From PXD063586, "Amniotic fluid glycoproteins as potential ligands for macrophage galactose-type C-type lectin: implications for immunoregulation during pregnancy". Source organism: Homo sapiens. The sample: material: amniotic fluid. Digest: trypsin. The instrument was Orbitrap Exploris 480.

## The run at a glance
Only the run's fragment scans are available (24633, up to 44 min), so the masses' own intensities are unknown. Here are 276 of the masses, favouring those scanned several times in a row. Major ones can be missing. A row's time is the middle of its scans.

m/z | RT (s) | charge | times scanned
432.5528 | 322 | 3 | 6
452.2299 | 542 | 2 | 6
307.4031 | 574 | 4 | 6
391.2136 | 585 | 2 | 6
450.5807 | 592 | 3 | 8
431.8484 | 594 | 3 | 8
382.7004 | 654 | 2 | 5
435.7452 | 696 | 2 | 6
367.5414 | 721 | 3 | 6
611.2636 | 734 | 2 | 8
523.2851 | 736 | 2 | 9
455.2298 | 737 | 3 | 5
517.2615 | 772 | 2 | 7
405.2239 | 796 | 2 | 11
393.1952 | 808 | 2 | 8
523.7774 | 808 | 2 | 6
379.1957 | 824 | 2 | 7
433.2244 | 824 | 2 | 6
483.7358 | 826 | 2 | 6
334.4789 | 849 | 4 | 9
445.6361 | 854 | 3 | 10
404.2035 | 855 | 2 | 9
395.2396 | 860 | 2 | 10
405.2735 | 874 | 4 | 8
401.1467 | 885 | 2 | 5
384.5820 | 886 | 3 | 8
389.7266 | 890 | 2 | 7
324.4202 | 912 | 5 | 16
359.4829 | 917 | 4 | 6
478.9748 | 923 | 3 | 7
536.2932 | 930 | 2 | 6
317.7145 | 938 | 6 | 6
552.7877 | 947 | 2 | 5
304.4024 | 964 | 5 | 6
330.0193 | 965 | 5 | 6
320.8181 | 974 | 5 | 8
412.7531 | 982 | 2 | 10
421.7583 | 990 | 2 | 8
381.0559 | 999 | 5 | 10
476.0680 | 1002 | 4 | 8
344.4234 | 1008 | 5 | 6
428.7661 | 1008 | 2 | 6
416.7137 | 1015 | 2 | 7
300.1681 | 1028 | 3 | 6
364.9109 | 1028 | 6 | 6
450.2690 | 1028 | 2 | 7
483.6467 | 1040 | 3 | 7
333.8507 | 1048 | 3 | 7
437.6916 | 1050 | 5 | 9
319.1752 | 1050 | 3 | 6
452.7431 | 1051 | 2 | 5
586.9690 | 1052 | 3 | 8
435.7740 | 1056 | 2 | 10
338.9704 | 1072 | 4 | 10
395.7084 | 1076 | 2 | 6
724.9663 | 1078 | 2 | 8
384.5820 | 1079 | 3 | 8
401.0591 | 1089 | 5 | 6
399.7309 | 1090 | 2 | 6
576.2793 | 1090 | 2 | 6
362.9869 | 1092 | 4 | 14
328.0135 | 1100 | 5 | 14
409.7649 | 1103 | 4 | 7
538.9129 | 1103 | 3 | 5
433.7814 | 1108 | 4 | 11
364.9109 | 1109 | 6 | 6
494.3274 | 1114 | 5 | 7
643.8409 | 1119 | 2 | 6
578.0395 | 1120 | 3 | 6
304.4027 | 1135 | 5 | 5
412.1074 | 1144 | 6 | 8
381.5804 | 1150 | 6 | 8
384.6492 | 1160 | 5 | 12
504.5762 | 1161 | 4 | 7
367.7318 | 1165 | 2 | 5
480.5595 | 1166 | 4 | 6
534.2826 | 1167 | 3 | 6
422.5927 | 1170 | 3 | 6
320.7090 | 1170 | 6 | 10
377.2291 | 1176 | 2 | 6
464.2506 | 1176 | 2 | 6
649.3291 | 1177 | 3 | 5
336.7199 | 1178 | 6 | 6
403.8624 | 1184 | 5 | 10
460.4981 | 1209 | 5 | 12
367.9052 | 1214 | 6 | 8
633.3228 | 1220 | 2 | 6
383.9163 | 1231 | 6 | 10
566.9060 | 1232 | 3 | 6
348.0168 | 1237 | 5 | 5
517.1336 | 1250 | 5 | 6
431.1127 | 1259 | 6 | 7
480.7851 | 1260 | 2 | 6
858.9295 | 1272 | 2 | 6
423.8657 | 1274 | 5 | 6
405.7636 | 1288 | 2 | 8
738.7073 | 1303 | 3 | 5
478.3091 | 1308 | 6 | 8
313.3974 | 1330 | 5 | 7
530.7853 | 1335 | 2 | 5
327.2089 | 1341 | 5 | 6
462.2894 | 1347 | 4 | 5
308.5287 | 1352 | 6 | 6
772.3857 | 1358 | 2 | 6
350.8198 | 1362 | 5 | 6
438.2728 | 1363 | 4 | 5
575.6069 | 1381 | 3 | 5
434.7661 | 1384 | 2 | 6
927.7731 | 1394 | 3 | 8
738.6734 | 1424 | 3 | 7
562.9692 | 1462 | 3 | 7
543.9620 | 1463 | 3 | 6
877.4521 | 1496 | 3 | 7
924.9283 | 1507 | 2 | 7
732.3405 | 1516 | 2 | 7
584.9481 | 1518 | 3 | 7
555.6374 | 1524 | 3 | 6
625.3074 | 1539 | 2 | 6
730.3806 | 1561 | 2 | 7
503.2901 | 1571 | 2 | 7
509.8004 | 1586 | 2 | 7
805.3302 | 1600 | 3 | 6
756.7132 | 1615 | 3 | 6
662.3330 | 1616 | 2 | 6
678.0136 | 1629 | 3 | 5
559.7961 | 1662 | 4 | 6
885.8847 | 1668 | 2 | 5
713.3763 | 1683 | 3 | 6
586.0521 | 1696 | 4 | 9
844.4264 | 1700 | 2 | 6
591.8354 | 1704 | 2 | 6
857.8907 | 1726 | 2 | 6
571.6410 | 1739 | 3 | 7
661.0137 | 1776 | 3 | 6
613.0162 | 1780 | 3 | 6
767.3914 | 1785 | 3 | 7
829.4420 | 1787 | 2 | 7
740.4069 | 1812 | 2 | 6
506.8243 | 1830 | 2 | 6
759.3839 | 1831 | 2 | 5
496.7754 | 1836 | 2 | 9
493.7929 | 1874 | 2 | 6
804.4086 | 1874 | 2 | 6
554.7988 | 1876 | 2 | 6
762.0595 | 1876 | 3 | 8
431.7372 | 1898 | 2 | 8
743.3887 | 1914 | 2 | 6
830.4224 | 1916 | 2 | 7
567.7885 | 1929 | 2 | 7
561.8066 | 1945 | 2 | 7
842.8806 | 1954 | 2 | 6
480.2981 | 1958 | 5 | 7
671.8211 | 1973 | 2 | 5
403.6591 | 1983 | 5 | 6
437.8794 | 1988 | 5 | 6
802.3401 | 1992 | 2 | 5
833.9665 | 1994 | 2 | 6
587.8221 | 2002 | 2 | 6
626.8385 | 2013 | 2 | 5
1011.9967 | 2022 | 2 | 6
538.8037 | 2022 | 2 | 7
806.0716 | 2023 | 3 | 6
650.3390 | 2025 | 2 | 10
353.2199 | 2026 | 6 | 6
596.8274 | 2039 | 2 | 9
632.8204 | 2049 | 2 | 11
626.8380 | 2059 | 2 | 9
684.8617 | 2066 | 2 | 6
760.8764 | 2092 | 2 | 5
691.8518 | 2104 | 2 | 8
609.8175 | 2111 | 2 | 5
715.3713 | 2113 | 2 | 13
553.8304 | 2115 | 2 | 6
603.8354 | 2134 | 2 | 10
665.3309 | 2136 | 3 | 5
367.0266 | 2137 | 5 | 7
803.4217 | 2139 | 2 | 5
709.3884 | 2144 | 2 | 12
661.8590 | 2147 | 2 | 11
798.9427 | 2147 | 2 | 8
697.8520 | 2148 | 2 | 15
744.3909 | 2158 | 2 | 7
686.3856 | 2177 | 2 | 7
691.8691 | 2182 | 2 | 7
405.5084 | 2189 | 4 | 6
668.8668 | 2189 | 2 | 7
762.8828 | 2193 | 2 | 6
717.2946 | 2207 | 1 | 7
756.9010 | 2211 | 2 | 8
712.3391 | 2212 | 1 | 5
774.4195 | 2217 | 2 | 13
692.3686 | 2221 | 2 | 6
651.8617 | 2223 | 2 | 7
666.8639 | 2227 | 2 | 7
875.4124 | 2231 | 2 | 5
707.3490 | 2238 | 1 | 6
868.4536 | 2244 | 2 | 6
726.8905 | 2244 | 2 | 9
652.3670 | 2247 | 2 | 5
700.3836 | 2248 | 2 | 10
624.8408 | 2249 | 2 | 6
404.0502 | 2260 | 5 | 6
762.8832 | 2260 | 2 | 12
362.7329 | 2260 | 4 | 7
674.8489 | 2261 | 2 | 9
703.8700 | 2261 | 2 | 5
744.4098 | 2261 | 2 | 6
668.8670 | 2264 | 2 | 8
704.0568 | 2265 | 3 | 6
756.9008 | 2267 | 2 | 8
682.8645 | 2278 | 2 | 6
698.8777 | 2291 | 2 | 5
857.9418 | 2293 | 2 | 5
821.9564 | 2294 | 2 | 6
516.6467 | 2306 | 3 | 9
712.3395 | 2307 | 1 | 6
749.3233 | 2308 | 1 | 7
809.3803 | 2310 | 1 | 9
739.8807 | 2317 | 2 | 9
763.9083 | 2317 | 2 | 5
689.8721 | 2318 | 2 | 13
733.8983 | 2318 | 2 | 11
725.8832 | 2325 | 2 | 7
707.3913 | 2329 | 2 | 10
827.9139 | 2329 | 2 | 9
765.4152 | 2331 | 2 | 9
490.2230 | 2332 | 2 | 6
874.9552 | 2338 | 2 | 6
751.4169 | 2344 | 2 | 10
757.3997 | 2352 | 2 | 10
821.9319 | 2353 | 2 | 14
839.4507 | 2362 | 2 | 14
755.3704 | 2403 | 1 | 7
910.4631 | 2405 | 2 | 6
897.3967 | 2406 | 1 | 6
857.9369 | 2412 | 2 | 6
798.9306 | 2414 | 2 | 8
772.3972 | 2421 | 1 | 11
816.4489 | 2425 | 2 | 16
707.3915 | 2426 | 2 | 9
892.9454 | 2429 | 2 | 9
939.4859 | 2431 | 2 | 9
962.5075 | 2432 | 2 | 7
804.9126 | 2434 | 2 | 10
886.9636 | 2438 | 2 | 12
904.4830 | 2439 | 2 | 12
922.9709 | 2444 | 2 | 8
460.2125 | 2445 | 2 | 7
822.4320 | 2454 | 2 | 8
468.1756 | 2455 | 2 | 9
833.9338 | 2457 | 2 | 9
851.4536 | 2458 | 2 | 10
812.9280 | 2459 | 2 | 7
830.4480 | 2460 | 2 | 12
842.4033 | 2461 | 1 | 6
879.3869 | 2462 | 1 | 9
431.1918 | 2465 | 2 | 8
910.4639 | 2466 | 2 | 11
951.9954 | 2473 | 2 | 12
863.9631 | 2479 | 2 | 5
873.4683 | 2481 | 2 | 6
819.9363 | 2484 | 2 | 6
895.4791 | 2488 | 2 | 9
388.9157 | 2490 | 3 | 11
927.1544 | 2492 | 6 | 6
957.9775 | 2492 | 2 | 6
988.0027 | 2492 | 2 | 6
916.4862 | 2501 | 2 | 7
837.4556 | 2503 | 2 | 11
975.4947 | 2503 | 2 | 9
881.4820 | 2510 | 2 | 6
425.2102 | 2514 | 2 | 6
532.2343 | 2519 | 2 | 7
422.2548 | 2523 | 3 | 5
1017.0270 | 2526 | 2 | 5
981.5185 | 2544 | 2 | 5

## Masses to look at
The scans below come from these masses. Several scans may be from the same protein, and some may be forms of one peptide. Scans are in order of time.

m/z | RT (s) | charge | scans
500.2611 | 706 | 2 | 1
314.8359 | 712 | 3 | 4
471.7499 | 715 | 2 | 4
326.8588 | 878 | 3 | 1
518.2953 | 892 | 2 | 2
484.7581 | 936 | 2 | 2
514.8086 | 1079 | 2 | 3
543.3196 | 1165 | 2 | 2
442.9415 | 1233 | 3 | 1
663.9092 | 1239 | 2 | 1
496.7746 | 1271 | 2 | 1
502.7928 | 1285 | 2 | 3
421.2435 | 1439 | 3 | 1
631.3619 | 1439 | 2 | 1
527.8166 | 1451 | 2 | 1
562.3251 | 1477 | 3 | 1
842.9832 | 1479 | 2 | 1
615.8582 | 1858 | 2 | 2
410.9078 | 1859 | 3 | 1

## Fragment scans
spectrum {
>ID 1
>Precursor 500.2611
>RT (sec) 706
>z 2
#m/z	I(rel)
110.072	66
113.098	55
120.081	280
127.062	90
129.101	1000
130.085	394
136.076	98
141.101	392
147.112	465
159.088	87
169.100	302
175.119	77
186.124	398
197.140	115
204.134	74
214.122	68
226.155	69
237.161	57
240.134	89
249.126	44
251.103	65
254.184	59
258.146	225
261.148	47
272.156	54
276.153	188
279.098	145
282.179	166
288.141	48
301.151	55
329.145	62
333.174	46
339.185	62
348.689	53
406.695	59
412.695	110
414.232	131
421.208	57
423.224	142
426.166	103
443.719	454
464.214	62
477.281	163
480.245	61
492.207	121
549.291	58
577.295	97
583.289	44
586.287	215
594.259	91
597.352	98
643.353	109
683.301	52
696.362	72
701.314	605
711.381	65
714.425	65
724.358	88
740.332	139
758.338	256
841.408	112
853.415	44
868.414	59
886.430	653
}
Top candidate: IK(cam)DYFEK [75%]
From: Apolipoprotein B-100 (APOB, P04114) (or a close relative), if the peptide is right
Fragment matches: y1 (147.112), y2 (276.153), y3 (423.224), y4 (586.287), y5 (701.314), y6 (886.430), y6 2+ (443.719), b3 (414.232), b4 (577.295), b5 (724.358), b6 (853.415), y1-H2O (129.101), y1-NH3 (130.085), y2-H2O (258.146), y5-H2O (683.301), y6-H2O (868.414), b2-NH3 (282.179), int DY-CO (251.103), int DY (279.098), int K(cam)D (301.151), int DYF (426.166), int K(cam)DY (464.214), immonium F (120.081), immonium Y (136.076)

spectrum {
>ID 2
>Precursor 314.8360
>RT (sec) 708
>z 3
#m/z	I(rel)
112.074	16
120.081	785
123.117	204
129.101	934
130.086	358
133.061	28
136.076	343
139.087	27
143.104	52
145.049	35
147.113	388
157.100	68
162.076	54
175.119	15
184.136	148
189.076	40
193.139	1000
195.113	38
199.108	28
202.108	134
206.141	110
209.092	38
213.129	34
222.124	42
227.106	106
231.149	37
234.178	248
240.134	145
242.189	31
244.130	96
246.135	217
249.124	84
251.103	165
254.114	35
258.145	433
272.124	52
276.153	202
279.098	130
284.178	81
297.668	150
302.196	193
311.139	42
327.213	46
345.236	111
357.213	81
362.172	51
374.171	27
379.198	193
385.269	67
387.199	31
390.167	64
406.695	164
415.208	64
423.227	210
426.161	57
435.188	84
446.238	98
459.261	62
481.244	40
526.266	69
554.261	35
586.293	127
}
Top candidate: IKDYFEK [99%]
From: Apolipoprotein B-100 (APOB, P04114) (or a close relative)
Fragment matches: y1 (147.113), y2 (276.153), y3 (423.227), y4 (586.293), y6 2+ (415.208), b2 (242.189), b3 (357.213), y1-H2O (129.101), y1-NH3 (130.086), y2-H2O (258.145), y6-NH3 2+ (406.695), int KDYF (554.261), immonium F (120.081), immonium Y (136.076)

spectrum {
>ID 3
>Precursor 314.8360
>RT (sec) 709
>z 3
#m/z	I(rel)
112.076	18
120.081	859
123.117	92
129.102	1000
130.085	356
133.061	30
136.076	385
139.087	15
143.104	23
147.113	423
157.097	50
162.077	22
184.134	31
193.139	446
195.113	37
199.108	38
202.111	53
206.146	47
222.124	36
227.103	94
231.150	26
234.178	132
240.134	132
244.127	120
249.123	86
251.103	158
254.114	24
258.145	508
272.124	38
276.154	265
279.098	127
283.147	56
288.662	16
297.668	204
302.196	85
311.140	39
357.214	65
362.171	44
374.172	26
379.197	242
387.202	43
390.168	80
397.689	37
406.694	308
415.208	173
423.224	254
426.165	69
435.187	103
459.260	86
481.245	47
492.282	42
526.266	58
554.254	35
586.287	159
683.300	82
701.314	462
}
Same precursor as scan 2 and at about the same time. Shared peaks include scan 2's b3, y1, y2, y3, y4 and y6 2+.
Top candidate: IKDYFEK [99%]
From: Apolipoprotein B-100 (APOB, P04114) (or a close relative)
Fragment matches: y1 (147.113), y2 (276.154), y3 (423.224), y4 (586.287), y5 (701.314), y6 2+ (415.208), b3 (357.214), y1-H2O (129.102), y1-NH3 (130.085), y2-H2O (258.145), y5-H2O (683.300), y6-NH3 2+ (406.694), int DY-CO (251.103), int DY (279.098), int YF-CO (283.147), int YF (311.140), int DYF (426.165), immonium F (120.081), immonium Y (136.076)

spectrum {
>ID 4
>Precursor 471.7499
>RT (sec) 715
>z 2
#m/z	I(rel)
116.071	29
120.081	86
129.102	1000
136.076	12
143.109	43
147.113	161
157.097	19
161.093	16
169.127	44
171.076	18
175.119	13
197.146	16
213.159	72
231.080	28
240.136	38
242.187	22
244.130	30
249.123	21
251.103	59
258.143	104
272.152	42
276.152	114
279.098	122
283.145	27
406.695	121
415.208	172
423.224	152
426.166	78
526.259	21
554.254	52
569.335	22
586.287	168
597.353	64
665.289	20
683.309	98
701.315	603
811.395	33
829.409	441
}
The same neutral mass as scan 2, in a different charge state and at about the same time. Shared peaks include that scan's b2, y1, y2, y3, y4 and y6 2+.
Top candidate: IKDYFEK [99%]
From: Apolipoprotein B-100 (APOB, P04114) (or a close relative)
Fragment matches: y1 (147.113), y2 (276.152), y3 (423.224), y4 (586.287), y5 (701.315), y6 (829.409), y6 2+ (415.208), b2 (242.187), y1-H2O (129.102), y2-H2O (258.143), y5-H2O (683.309), y6-H2O (811.395), y6-NH3 2+ (406.695), int KD (244.130), int DY-CO (251.103), int DY (279.098), int DYF (426.166), immonium F (120.081), immonium Y (136.076)

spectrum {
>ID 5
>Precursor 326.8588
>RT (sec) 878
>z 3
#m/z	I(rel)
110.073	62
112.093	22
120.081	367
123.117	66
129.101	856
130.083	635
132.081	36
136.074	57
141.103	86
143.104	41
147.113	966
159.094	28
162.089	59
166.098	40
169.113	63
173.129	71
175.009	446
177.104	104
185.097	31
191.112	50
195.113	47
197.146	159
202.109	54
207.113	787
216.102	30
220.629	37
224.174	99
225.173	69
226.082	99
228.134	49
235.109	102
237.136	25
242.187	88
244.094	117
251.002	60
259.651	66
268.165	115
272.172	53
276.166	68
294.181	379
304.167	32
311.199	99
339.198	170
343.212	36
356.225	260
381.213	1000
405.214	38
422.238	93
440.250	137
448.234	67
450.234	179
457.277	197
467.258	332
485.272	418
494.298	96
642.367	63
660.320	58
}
Top candidate: KLNELSFK [99%]
From: Apolipoprotein B-100 (APOB, P04114)
Fragment matches: y1 (147.113), y2 (294.181), y3 (381.213), y3 2+ (191.112), y4 (494.298), b2 (242.187), b3 (356.225), b4 (485.272), y1-H2O (129.101), b2-H2O (224.174), b4-H2O (467.258), a4 (457.277), int SF-CO (207.113), int NE-H2O (226.082), int LN (228.134), int SF (235.109), int NE (244.094), immonium F (120.081)

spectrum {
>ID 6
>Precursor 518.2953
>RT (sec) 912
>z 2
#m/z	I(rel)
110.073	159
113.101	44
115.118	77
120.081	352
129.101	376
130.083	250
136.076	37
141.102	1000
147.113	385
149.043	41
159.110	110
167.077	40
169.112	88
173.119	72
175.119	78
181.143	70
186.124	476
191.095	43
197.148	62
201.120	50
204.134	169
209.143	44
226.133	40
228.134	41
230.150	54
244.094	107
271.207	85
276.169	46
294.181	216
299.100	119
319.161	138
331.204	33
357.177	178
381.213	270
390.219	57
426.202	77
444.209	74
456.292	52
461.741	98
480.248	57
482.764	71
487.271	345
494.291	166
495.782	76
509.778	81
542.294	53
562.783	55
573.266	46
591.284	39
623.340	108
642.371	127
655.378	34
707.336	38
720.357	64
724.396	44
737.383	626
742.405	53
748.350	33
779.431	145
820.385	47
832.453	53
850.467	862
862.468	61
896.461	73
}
Relative to scan 5, the neutral mass is about 57.02 Da heavier. Shared peaks include that scan's y1, y2 and y3. Moved by the same mass: that scan's b4 to 542.294.
Top candidate: K(cam)LNELSFK [50%]; alternatively (cam)-KLNELSFK [35%]
The site of the modification is ambiguous.
From: Apolipoprotein B-100 (APOB, P04114)
Fragment matches (best match): y1 (147.113), y2 (294.181), y3 (381.213), y5 (623.340), y6 (737.383), y7 (850.467), b4 (542.294), b5 (655.378), b6 (742.405), y1-H2O (129.101), y2-H2O (276.169), y6-NH3 (720.357), y7-H2O (832.453), b6-H2O (724.396), prec-NH3 2+ (509.778), int LNE (357.177), int NELS (444.209), immonium F (120.081)

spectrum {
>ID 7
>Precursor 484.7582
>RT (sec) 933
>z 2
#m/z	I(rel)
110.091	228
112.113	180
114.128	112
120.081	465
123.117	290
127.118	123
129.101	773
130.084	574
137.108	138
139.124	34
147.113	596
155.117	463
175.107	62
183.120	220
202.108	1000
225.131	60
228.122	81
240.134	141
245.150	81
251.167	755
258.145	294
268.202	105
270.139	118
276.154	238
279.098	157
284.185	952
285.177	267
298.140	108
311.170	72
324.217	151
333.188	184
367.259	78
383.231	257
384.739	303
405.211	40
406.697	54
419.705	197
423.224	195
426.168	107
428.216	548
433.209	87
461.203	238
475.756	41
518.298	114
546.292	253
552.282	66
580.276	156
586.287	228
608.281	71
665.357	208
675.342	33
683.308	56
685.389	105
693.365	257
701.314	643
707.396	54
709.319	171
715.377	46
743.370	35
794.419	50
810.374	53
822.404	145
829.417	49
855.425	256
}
Compared with scan 2, the neutral mass is about 26.02 Da heavier. Shared peaks include scan 2's y1, y2, y3 and y4. Moved by the same mass: scan 2's b2 to 268.202, b3 to 383.231.
Top candidate: (+26)-IKDYFEK [85%]
From: Apolipoprotein B-100 (APOB, P04114) (or a close relative)
Fragment matches: y1 (147.113), y2 (276.154), y3 (423.224), y4 (586.287), y5 (701.314), y6 (829.417), b2 (268.202), b3 (383.231), b4 (546.292), b5 (693.365), b6 (822.404), y1-H2O (129.101), y1-NH3 (130.084), y2-H2O (258.145), y3-H2O (405.211), y5-H2O (683.308), y6-NH3 2+ (406.697), a1 (112.113), a4 (518.298), prec-H2O 2+ (475.756), int DYF (426.168), immonium F (120.081)

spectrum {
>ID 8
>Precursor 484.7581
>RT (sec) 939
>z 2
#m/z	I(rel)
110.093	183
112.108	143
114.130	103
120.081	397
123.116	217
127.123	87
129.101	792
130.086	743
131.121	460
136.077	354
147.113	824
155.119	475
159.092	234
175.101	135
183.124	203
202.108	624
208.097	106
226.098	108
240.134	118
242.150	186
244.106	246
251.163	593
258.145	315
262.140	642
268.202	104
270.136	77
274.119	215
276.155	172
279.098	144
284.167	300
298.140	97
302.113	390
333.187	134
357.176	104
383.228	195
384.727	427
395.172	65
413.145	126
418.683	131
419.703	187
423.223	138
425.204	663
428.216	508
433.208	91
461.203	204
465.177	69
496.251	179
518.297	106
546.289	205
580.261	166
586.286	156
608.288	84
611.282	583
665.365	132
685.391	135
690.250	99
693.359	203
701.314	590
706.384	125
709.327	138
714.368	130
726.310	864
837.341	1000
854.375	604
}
Same precursor as scan 7 and at about the same time. The peaks in common include that scan's b3, b4, b5, y1, y2, y3, y4 and y5.
Top candidate: (+26)-IKDYFEK [85%]
From: Apolipoprotein B-100 (APOB, P04114) (or a close relative)
Fragment matches: y1 (147.113), y2 (276.155), y3 (423.223), y4 (586.286), y5 (701.314), b2 (268.202), b3 (383.228), b4 (546.289), b5 (693.359), y1-H2O (129.101), y1-NH3 (130.086), y2-H2O (258.145), a4 (518.297), a5 (665.365), immonium F (120.081), immonium Y (136.077)

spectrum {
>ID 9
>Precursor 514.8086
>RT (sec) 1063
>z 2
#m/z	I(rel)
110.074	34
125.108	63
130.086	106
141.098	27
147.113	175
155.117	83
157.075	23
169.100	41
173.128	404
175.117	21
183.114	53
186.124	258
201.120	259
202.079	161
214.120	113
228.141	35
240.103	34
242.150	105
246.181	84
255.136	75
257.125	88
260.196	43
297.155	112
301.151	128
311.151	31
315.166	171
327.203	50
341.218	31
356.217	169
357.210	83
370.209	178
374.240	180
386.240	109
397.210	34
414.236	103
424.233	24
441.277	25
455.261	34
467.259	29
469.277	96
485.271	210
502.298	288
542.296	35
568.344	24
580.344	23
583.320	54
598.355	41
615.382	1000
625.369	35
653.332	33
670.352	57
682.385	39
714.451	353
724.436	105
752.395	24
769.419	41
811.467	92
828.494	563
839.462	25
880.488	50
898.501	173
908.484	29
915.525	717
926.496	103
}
Top candidate: LSNVLQQVK [99%]
From: Apolipoprotein B-100 (APOB, P04114)
Fragment matches: y1 (147.113), y2 (246.181), y3 (374.240), y4 (502.298), y5 (615.382), y6 (714.451), y7 (828.494), y8 (915.525), b3 (315.166), b4 (414.236), y1-NH3 (130.086), y3-NH3 (357.210), y4-NH3 (485.271), y5-NH3 (598.355), y7-NH3 (811.467), y8-NH3 (898.501), b2-H2O (183.114), b3-H2O (297.155), b4-NH3 (397.210), a2 (173.128), a4 (386.240), int NV-CO (186.124), int NV (214.120), int LQ (242.150), int QQ (257.125), int SNV (301.151), int NVL (327.203), int VLQ (341.218), int LQQ (370.209), int NVLQ (455.261), int VLQQ (469.277)

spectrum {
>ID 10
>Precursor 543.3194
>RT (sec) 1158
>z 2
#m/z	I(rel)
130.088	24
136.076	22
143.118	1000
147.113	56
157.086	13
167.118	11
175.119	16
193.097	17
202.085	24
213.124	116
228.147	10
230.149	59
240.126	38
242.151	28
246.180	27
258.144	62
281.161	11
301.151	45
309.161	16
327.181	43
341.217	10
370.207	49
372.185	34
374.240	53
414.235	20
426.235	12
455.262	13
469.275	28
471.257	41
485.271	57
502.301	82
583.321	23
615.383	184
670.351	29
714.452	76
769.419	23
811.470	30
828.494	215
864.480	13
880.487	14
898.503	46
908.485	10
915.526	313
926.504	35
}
Compared with scan 9, the neutral mass is about 57.02 Da heavier. Recurring here: scan 9's y1, y2, y3, y4, y5, y6, y7 and y8. Shifted by that mass: scan 9's b3 to 372.185, b4 to 471.257.
Top candidate: (cam)-LSNVLQQVK [85%]
From: Apolipoprotein B-100 (APOB, P04114)
Fragment matches: y1 (147.113), y2 (246.180), y3 (374.240), y4 (502.301), y5 (615.383), y6 (714.452), y7 (828.494), y8 (915.526), b2 (258.144), b3 (372.185), b4 (471.257), y1-NH3 (130.088), y4-NH3 (485.271), y7-NH3 (811.470), y8-NH3 (898.503), a1 (143.118), a2 (230.149), int LQ (242.151), int SNV (301.151), int VLQ (341.217), int LQQ (370.207), int SNVL (414.235), int NVLQ (455.262), int VLQQ (469.275)

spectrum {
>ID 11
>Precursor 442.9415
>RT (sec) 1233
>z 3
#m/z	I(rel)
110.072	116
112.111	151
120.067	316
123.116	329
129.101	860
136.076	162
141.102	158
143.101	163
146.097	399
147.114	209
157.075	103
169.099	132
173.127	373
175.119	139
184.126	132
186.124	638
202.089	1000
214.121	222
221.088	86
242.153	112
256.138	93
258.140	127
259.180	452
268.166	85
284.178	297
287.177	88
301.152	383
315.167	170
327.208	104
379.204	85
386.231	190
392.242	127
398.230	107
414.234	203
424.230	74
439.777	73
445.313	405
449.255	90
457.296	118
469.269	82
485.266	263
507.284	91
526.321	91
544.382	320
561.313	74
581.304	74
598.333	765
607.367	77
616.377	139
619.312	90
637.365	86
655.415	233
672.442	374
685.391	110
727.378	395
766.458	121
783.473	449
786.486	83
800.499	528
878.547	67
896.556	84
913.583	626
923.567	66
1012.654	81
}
Relative to scan 9, the neutral mass is about 298.20 Da heavier. Shared peaks include that scan's b3, b4 and y1. Shifted by that mass: scan 9's y2 to 544.382 (y4 here), y3 to 672.442 (y5 here), y4 to 800.499 (y6 here), y5 to 913.583 (y7 here), y6 to 1012.654 (y8 here).
Top candidate: LSNVLQQVK(cam)IK [70%]
From: Apolipoprotein B-100 (APOB, P04114), if the peptide is right
Fragment matches: y1 (147.114), y3 (445.313), y4 (544.382), y5 (672.442), y6 (800.499), y7 (913.583), y7 2+ (457.296), y8 (1012.654), y10 2+ (607.367), b3 (315.167), b4 (414.234), y1-H2O (129.101), y5-NH3 (655.415), y6-NH3 (783.473), y6-NH3 2+ (392.242), y7-NH3 (896.556), b6-H2O (637.365), a2 (173.127), int SNV (301.152)

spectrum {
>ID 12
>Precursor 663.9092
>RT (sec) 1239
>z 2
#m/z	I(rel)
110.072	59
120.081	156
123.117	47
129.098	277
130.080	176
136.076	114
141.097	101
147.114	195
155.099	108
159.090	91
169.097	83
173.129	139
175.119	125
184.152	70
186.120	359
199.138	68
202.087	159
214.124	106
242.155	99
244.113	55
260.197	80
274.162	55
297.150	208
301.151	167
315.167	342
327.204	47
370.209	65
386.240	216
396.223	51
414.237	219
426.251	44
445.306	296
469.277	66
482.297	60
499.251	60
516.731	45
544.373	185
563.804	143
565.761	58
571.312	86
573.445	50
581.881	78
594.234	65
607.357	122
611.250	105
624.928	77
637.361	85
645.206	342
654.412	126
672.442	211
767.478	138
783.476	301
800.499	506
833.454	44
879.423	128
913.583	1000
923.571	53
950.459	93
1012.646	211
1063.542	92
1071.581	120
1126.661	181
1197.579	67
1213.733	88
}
Relative to scan 9, the neutral mass is about 298.20 Da heavier. Shared peaks include that scan's b3, b4 and y1. Moved by the same mass: scan 9's y2 to 544.373 (y4 here), y3 to 672.442 (y5 here), y4 to 800.499 (y6 here), y5 to 913.583 (y7 here), y6 to 1012.646 (y8 here).
Top candidate: LSNVLQQVK(cam)IK [90%]
From: Apolipoprotein B-100 (APOB, P04114)
Fragment matches: y1 (147.114), y2 (260.197), y3 (445.306), y4 (544.373), y5 (672.442), y6 (800.499), y7 (913.583), y8 (1012.646), y10 (1213.733), y10 2+ (607.357), b3 (315.167), b4 (414.237), y6-NH3 (783.476), b3-H2O (297.150), b4-H2O (396.223), b6-H2O (637.361), a2 (173.129), a4 (386.240), int SNV (301.151), int NVL (327.204), int LQQ (370.209), int VLQQ (469.277)

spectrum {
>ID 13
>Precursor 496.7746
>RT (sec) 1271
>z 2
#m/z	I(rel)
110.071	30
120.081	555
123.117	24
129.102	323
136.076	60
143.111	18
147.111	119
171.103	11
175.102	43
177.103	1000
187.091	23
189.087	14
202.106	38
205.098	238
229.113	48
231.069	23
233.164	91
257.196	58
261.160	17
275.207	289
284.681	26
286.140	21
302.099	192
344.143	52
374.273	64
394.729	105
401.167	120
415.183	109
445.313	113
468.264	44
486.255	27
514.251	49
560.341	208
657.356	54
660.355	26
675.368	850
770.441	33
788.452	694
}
Top candidate: GFIDDAVKK [99%]
From: Apolipoprotein B-100 (APOB, P04114)
Fragment matches: y1 (147.111), y2 (275.207), y3 (374.273), y4 (445.313), y5 (560.341), y6 (675.368), y7 (788.452), y7 2+ (394.729), y8 2+ (468.264), b2 (205.098), y1-H2O (129.102), y2-H2O (257.196), y6-H2O (657.356), y7-H2O (770.441), a2 (177.103), int FI-CO (233.164), int FI (261.160), int DAV (286.140), int DDA (302.099), int IDD (344.143), int DDAV (401.167), int IDDA (415.183), immonium F (120.081)

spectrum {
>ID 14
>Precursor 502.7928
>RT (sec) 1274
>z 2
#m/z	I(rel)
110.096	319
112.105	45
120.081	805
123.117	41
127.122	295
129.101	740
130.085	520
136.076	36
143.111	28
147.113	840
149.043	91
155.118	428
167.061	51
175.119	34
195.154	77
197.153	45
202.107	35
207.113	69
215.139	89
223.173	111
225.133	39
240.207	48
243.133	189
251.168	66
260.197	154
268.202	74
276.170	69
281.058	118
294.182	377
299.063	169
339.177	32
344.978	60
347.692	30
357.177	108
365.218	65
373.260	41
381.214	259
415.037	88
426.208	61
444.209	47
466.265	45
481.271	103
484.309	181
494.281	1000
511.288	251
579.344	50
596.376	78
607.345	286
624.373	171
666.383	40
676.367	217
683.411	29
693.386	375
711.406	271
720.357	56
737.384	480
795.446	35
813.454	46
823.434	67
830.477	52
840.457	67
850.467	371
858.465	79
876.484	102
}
Compared with scan 5, this peptide measures about 26.02 Da heavier. Recurring here: scan 5's y1, y2 and y3. Moved by the same mass: that scan's b2 to 268.202, b4 to 511.288.
Top candidate: (+26)-KLNELSFK [90%]
From: Apolipoprotein B-100 (APOB, P04114)
Fragment matches: y1 (147.113), y2 (294.182), y3 (381.214), y6 (737.384), y7 (850.467), b1 (155.118), b2 (268.202), b4 (511.288), b5 (624.373), b6 (711.406), b7 (858.465), y1-H2O (129.101), y1-NH3 (130.085), y2-H2O (276.170), y6-NH3 (720.357), b3-NH3 (365.218), b5-NH3 (607.345), b6-NH3 2+ (347.692), b7-H2O (840.457), a1 (127.122), a2 (240.207), a5 (596.376), a6 (683.411), a7 (830.477), prec-NH3 2+ (494.281), int EL-CO (215.139), int EL (243.133), int LNE (357.177), int NELS (444.209), immonium F (120.081)

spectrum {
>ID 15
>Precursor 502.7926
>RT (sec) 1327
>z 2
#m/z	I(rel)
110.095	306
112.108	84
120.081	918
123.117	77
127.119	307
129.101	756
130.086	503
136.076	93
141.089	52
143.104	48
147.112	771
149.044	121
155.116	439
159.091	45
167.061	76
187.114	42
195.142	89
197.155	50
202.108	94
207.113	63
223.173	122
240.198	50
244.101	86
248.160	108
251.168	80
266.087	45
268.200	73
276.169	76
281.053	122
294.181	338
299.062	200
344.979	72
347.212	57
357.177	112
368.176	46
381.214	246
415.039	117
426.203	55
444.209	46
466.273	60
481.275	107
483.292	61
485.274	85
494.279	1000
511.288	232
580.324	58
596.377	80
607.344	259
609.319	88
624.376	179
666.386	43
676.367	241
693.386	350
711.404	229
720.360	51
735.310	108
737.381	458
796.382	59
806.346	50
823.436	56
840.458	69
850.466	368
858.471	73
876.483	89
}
The same precursor as scan 14. Shared peaks include that scan's b5, b6, b7, y1, y2, y3, y6 and y7.
Top candidate: (+26)-KLNELSFK [90%]
From: Apolipoprotein B-100 (APOB, P04114)
Fragment matches: y1 (147.112), y2 (294.181), y3 (381.214), y6 (737.381), y7 (850.466), b1 (155.116), b2 (268.200), b4 (511.288), b5 (624.376), b6 (711.404), b7 (858.471), y1-H2O (129.101), y1-NH3 (130.086), y2-H2O (276.169), y6-NH3 (720.360), b5-NH3 (607.344), b6-H2O (693.386), b7-H2O (840.458), a4 (483.292), a5 (596.377), prec-NH3 2+ (494.279), int LNE (357.177), int NELS (444.209), immonium F (120.081)

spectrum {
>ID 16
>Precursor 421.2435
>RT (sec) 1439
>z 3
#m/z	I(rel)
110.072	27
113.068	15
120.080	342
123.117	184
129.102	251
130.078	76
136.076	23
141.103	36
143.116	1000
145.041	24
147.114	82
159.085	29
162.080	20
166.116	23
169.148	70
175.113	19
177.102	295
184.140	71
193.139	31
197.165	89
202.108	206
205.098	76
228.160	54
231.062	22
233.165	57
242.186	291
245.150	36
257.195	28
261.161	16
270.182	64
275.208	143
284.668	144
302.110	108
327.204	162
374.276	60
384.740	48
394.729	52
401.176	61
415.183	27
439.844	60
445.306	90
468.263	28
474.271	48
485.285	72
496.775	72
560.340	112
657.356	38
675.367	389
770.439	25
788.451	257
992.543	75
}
Against scan 13, the neutral mass is about 269.17 Da heavier. Recurring here: scan 13's y1, y2, y3, y5, y6, y7, y7 2+ and y8 2+. Shifted by that mass: that scan's b2 to 474.271 (b4 here).
Top candidate: (cam)-LVGFIDDAVKK [75%]
From: Apolipoprotein B-100 (APOB, P04114), if the peptide is right
Fragment matches: y1 (147.114), y2 (275.208), y3 (374.276), y5 (560.340), y6 (675.367), y7 (788.451), y7 2+ (394.729), y8 2+ (468.263), y9 (992.543), y9 2+ (496.775), b2 (270.182), b3 (327.204), b4 (474.271), y1-H2O (129.102), y2-H2O (257.195), y6-H2O (657.356), y7-H2O (770.439), a1 (143.116), a2 (242.186), int GF-CO (177.102), int GF (205.098), int DD (231.062), int FI-CO (233.165), int FI (261.161), int IDDA (415.183), immonium F (120.080)

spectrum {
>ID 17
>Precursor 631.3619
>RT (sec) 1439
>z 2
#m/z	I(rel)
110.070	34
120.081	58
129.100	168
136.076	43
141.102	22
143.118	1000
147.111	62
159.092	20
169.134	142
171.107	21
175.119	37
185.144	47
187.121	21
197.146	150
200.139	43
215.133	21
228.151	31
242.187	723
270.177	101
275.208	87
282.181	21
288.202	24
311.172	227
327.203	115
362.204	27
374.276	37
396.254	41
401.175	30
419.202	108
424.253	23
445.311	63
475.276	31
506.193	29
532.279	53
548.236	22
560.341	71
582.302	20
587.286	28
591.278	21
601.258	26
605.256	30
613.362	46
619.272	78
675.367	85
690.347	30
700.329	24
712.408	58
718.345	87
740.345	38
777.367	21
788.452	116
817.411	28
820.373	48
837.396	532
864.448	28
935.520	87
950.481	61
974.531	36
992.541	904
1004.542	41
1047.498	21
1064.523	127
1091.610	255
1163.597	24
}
Relative to scan 13, the neutral mass is about 269.17 Da heavier. Recurring here: that scan's y1, y2, y3, y4, y5, y6 and y7.
Top candidate: (cam)-LVGFIDDAVKK [85%]
From: Apolipoprotein B-100 (APOB, P04114)
Fragment matches: y1 (147.111), y2 (275.208), y3 (374.276), y4 (445.311), y5 (560.341), y6 (675.367), y7 (788.452), y8 (935.520), y9 (992.541), y10 (1091.610), b3 (327.203), b7 (817.411), y9-H2O (974.531), a1 (143.118), a2 (242.187), immonium F (120.081)

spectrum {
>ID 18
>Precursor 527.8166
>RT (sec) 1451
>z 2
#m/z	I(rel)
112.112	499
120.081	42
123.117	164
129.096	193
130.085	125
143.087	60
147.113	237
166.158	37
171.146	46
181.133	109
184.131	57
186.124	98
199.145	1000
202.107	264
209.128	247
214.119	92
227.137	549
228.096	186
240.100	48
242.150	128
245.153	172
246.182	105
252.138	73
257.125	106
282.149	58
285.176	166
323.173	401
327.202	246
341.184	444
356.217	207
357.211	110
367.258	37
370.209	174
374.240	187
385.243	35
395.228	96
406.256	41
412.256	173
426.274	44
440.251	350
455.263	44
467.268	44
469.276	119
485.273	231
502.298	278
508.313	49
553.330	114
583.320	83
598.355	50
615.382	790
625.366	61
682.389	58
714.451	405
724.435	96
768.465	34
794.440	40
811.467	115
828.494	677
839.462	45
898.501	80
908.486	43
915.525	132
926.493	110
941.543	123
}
Against scan 9, this peptide measures about 26.02 Da heavier. Shared peaks include that scan's y1, y2, y3, y4, y5, y6, y7 and y8. Shifted by that mass: that scan's b3 to 341.184, b4 to 440.251.
Top candidate: (+26)-LSNVLQQVK [90%]
From: Apolipoprotein B-100 (APOB, P04114)
Fragment matches: y1 (147.113), y2 (246.182), y3 (374.240), y4 (502.298), y5 (615.382), y6 (714.451), y7 (828.494), y8 (915.525), b2 (227.137), b3 (341.184), b4 (440.251), b5 (553.330), y1-NH3 (130.085), y3-NH3 (357.211), y4-NH3 (485.273), y5-NH3 (598.355), y7-NH3 (811.467), y8-NH3 (898.501), b2-H2O (209.128), b3-H2O (323.173), a1 (112.112), a2 (199.145), a4 (412.256), int NV-CO (186.124), int NV (214.119), int LQ (242.150), int QQ (257.125), int NVL (327.202), int LQQ (370.209), int NVLQ (455.263), int VLQQ (469.276)

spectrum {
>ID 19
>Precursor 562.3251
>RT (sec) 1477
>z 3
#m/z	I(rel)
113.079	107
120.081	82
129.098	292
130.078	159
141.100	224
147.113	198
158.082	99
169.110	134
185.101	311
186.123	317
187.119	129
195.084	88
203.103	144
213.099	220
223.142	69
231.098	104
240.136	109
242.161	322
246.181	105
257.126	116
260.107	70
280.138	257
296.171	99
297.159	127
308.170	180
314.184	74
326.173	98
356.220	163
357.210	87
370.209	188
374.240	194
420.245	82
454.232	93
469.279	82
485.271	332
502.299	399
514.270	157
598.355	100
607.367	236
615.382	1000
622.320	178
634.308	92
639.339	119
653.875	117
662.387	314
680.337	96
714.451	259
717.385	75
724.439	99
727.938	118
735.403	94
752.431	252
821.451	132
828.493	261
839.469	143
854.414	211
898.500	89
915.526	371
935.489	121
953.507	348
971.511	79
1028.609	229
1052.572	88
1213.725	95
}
Relative to scan 10, this peptide measures about 599.33 Da heavier. The peaks in common include scan 10's y1, y2, y3, y4, y5, y6, y7 and y8. Moved by the same mass: that scan's b3 to 971.511 (b8 here).
Top candidate: ETIQK(cam)LSNVLQQVK [90%]
From: Apolipoprotein B-100 (APOB, P04114)
Fragment matches: y1 (147.113), y2 (246.181), y3 (374.240), y4 (502.299), y5 (615.382), y6 (714.451), y7 (828.493), y8 (915.526), y9 (1028.609), y10 (1213.725), y10 2+ (607.367), y12 2+ (727.938), b2 (231.098), b8 (971.511), y3-NH3 (357.210), y4-NH3 (485.271), y5-NH3 (598.355), y8-NH3 (898.500), y11-H2O 2+ (662.387), b3-H2O (326.173), b4-H2O (454.232), b5-H2O (639.339), b6-H2O (752.431), b7-H2O (839.469), b8-H2O (953.507), b9-H2O (1052.572), a2 (203.103), int QQ (257.126), int QK(cam) (314.184), int LQQ (370.209), int VLQQ (469.279)

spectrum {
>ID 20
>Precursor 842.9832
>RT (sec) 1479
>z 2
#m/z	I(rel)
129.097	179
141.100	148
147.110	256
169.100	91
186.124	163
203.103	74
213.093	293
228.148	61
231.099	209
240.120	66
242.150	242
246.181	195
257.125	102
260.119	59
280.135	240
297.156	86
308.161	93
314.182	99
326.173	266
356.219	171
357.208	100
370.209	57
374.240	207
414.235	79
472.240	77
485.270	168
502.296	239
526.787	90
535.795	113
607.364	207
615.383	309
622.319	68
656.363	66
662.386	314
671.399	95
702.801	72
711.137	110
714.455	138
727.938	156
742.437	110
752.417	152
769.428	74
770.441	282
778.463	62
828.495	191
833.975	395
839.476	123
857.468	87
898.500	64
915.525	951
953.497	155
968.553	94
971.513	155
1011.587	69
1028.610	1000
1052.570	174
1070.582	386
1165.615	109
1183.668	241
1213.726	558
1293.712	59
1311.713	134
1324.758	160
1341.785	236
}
Same neutral mass as scan 19, at another charge and at about the same time. The peaks in common include that scan's y5, y6, y7, y8, y9, y10, y10 2+ and y12 2+.
Top candidate: ETIQK(cam)LSNVLQQVK [90%]
From: Apolipoprotein B-100 (APOB, P04114)
Fragment matches: y1 (147.110), y2 (246.181), y3 (374.240), y4 (502.296), y5 (615.383), y6 (714.455), y7 (828.495), y8 (915.525), y9 (1028.610), y10 (1213.726), y10 2+ (607.364), y11 (1341.785), y11 2+ (671.399), y12 2+ (727.938), y13 2+ (778.463), b2 (231.099), b4 (472.240), b6 (770.441), b7 (857.468), b8 (971.513), b9 (1070.582), b9 2+ (535.795), b10 (1183.668), b11 (1311.713), b11 2+ (656.363), y3-NH3 (357.208), y4-NH3 (485.270), y8-NH3 (898.500), y9-NH3 (1011.587), y11-NH3 (1324.758), y11-H2O 2+ (662.386), b3-H2O (326.173), b8-H2O (953.497), b9-H2O (1052.570), b9-H2O 2+ (526.787), b11-H2O (1293.712), a2 (203.103), prec-H2O 2+ (833.975), int IQ (242.150), int QQ (257.125), int QK(cam) (314.182), int LQQ (370.209), int LSNV (414.235)

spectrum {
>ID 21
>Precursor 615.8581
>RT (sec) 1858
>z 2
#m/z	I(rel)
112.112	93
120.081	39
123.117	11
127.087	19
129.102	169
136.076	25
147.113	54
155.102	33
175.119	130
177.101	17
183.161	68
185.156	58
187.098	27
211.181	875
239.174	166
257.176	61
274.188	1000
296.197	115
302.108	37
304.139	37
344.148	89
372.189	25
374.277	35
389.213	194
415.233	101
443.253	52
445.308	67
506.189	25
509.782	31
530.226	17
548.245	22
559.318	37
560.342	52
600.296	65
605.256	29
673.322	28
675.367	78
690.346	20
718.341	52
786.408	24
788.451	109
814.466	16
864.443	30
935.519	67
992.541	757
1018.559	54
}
Against scan 17, the neutral mass is about 31.01 Da lighter. The peaks in common include that scan's y1, y3, y5, y6, y7, y8 and y9. Shifted by that mass: scan 17's b3 to 296.197, b7 to 786.408.
Top candidate: (+26)-LVGFIDDAVKK [60%]
From: Apolipoprotein B-100 (APOB, P04114), if the peptide is right
Fragment matches: y1 (147.113), y3 (374.277), y5 (560.342), y6 (675.367), y7 (788.451), y8 (935.519), y9 (992.541), b2 (239.174), b3 (296.197), b7 (786.408), y1-H2O (129.102), a1 (112.112), a2 (211.181), int IDD (344.148), immonium F (120.081)

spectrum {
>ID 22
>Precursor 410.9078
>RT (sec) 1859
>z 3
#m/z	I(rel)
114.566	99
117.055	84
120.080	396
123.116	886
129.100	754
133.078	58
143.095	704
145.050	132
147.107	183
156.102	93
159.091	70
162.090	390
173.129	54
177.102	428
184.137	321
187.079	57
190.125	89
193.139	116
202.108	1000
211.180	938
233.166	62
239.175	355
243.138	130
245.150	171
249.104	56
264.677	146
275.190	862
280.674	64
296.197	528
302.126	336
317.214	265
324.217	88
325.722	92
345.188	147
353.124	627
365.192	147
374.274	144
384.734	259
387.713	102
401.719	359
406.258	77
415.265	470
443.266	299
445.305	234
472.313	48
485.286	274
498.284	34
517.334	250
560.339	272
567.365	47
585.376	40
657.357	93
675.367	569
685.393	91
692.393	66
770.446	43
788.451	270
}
Against scan 17, the neutral mass is about 31.01 Da lighter. Shared peaks include scan 17's y3, y5, y6 and y7. Shifted by that mass: that scan's b3 to 296.197.
Top candidate: (+26)-LVGFIDDAVKK [85%]
From: Apolipoprotein B-100 (APOB, P04114)
Fragment matches: y3 (374.274), y5 (560.339), y5 2+ (280.674), y6 (675.367), y7 (788.451), b2 (239.175), b3 (296.197), b4 (443.266), y6-H2O (657.357), y7-H2O (770.446), a2 (211.180), immonium F (120.080)

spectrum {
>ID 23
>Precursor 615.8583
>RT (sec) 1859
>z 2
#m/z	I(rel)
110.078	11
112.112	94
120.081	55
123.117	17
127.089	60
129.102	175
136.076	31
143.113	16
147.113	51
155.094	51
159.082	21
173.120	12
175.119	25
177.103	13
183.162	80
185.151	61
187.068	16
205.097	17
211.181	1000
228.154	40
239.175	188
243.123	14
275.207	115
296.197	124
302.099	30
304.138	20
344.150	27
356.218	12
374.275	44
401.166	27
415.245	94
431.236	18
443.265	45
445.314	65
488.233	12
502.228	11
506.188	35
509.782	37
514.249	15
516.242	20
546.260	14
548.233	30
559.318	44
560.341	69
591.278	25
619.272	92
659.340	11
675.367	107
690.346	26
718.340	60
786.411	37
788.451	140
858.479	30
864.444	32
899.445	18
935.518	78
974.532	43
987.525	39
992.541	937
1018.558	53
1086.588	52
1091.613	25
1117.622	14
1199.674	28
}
Top candidate: (+26)-LVGFIDDAVKK [40%]
From: Apolipoprotein B-100 (APOB, P04114), if the peptide is right
Fragment matches: y1 (147.113), y2 (275.207), y3 (374.275), y4 (445.314), y5 (560.341), y6 (675.367), y7 (788.451), y8 (935.518), y9 (992.541), y10 (1091.613), b2 (239.175), b3 (296.197), b4 (443.265), b7 (786.411), y1-H2O (129.102), y9-H2O (974.532), a1 (112.112), a2 (211.181), int GF-CO (177.103), int GF (205.097), int DDA (302.099), int DDAV (401.166), immonium F (120.081)

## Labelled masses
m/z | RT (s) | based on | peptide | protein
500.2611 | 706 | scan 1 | IK(cam)DYFEK (uncertain) | APOB (or a close relative), if the peptide is right
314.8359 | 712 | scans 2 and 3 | IKDYFEK | APOB (or a close relative)
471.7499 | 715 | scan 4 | IKDYFEK | APOB (or a close relative)
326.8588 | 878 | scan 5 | KLNELSFK | APOB
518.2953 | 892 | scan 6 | K(cam)LNELSFK (site uncertain) | APOB
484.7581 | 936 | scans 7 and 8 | (+26)-IKDYFEK | APOB (or a close relative)
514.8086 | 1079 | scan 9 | LSNVLQQVK | APOB
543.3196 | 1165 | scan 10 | (cam)-LSNVLQQVK | APOB
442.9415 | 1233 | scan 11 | LSNVLQQVK(cam)IK (uncertain) | APOB, if the peptide is right
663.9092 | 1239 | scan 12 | LSNVLQQVK(cam)IK | APOB
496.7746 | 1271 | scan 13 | GFIDDAVKK | APOB
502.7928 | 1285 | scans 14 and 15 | (+26)-KLNELSFK | APOB
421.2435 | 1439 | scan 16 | (cam)-LVGFIDDAVKK (uncertain) | APOB, if the peptide is right
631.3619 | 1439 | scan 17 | (cam)-LVGFIDDAVKK | APOB
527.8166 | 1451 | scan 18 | (+26)-LSNVLQQVK | APOB
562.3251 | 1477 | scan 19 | ETIQK(cam)LSNVLQQVK | APOB
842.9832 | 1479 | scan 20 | ETIQK(cam)LSNVLQQVK | APOB
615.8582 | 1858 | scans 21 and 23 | (+26)-LVGFIDDAVKK (uncertain) | APOB, if the peptide is right
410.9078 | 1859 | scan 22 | (+26)-LVGFIDDAVKK | APOB

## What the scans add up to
- Scans 2, 3, 4, 5, 6, 7, 8, 9, 10, 12, 13, 14, 15, 17, 18, 19, 20 and 22: 7 peptides of Apolipoprotein B-100 (APOB, P04114). These scans cover residues 2372-2410 of its 4563 residues. 1 of the peptides could also come from a close relative. Scans 1, 11, 16, 21 and 23 may belong here too.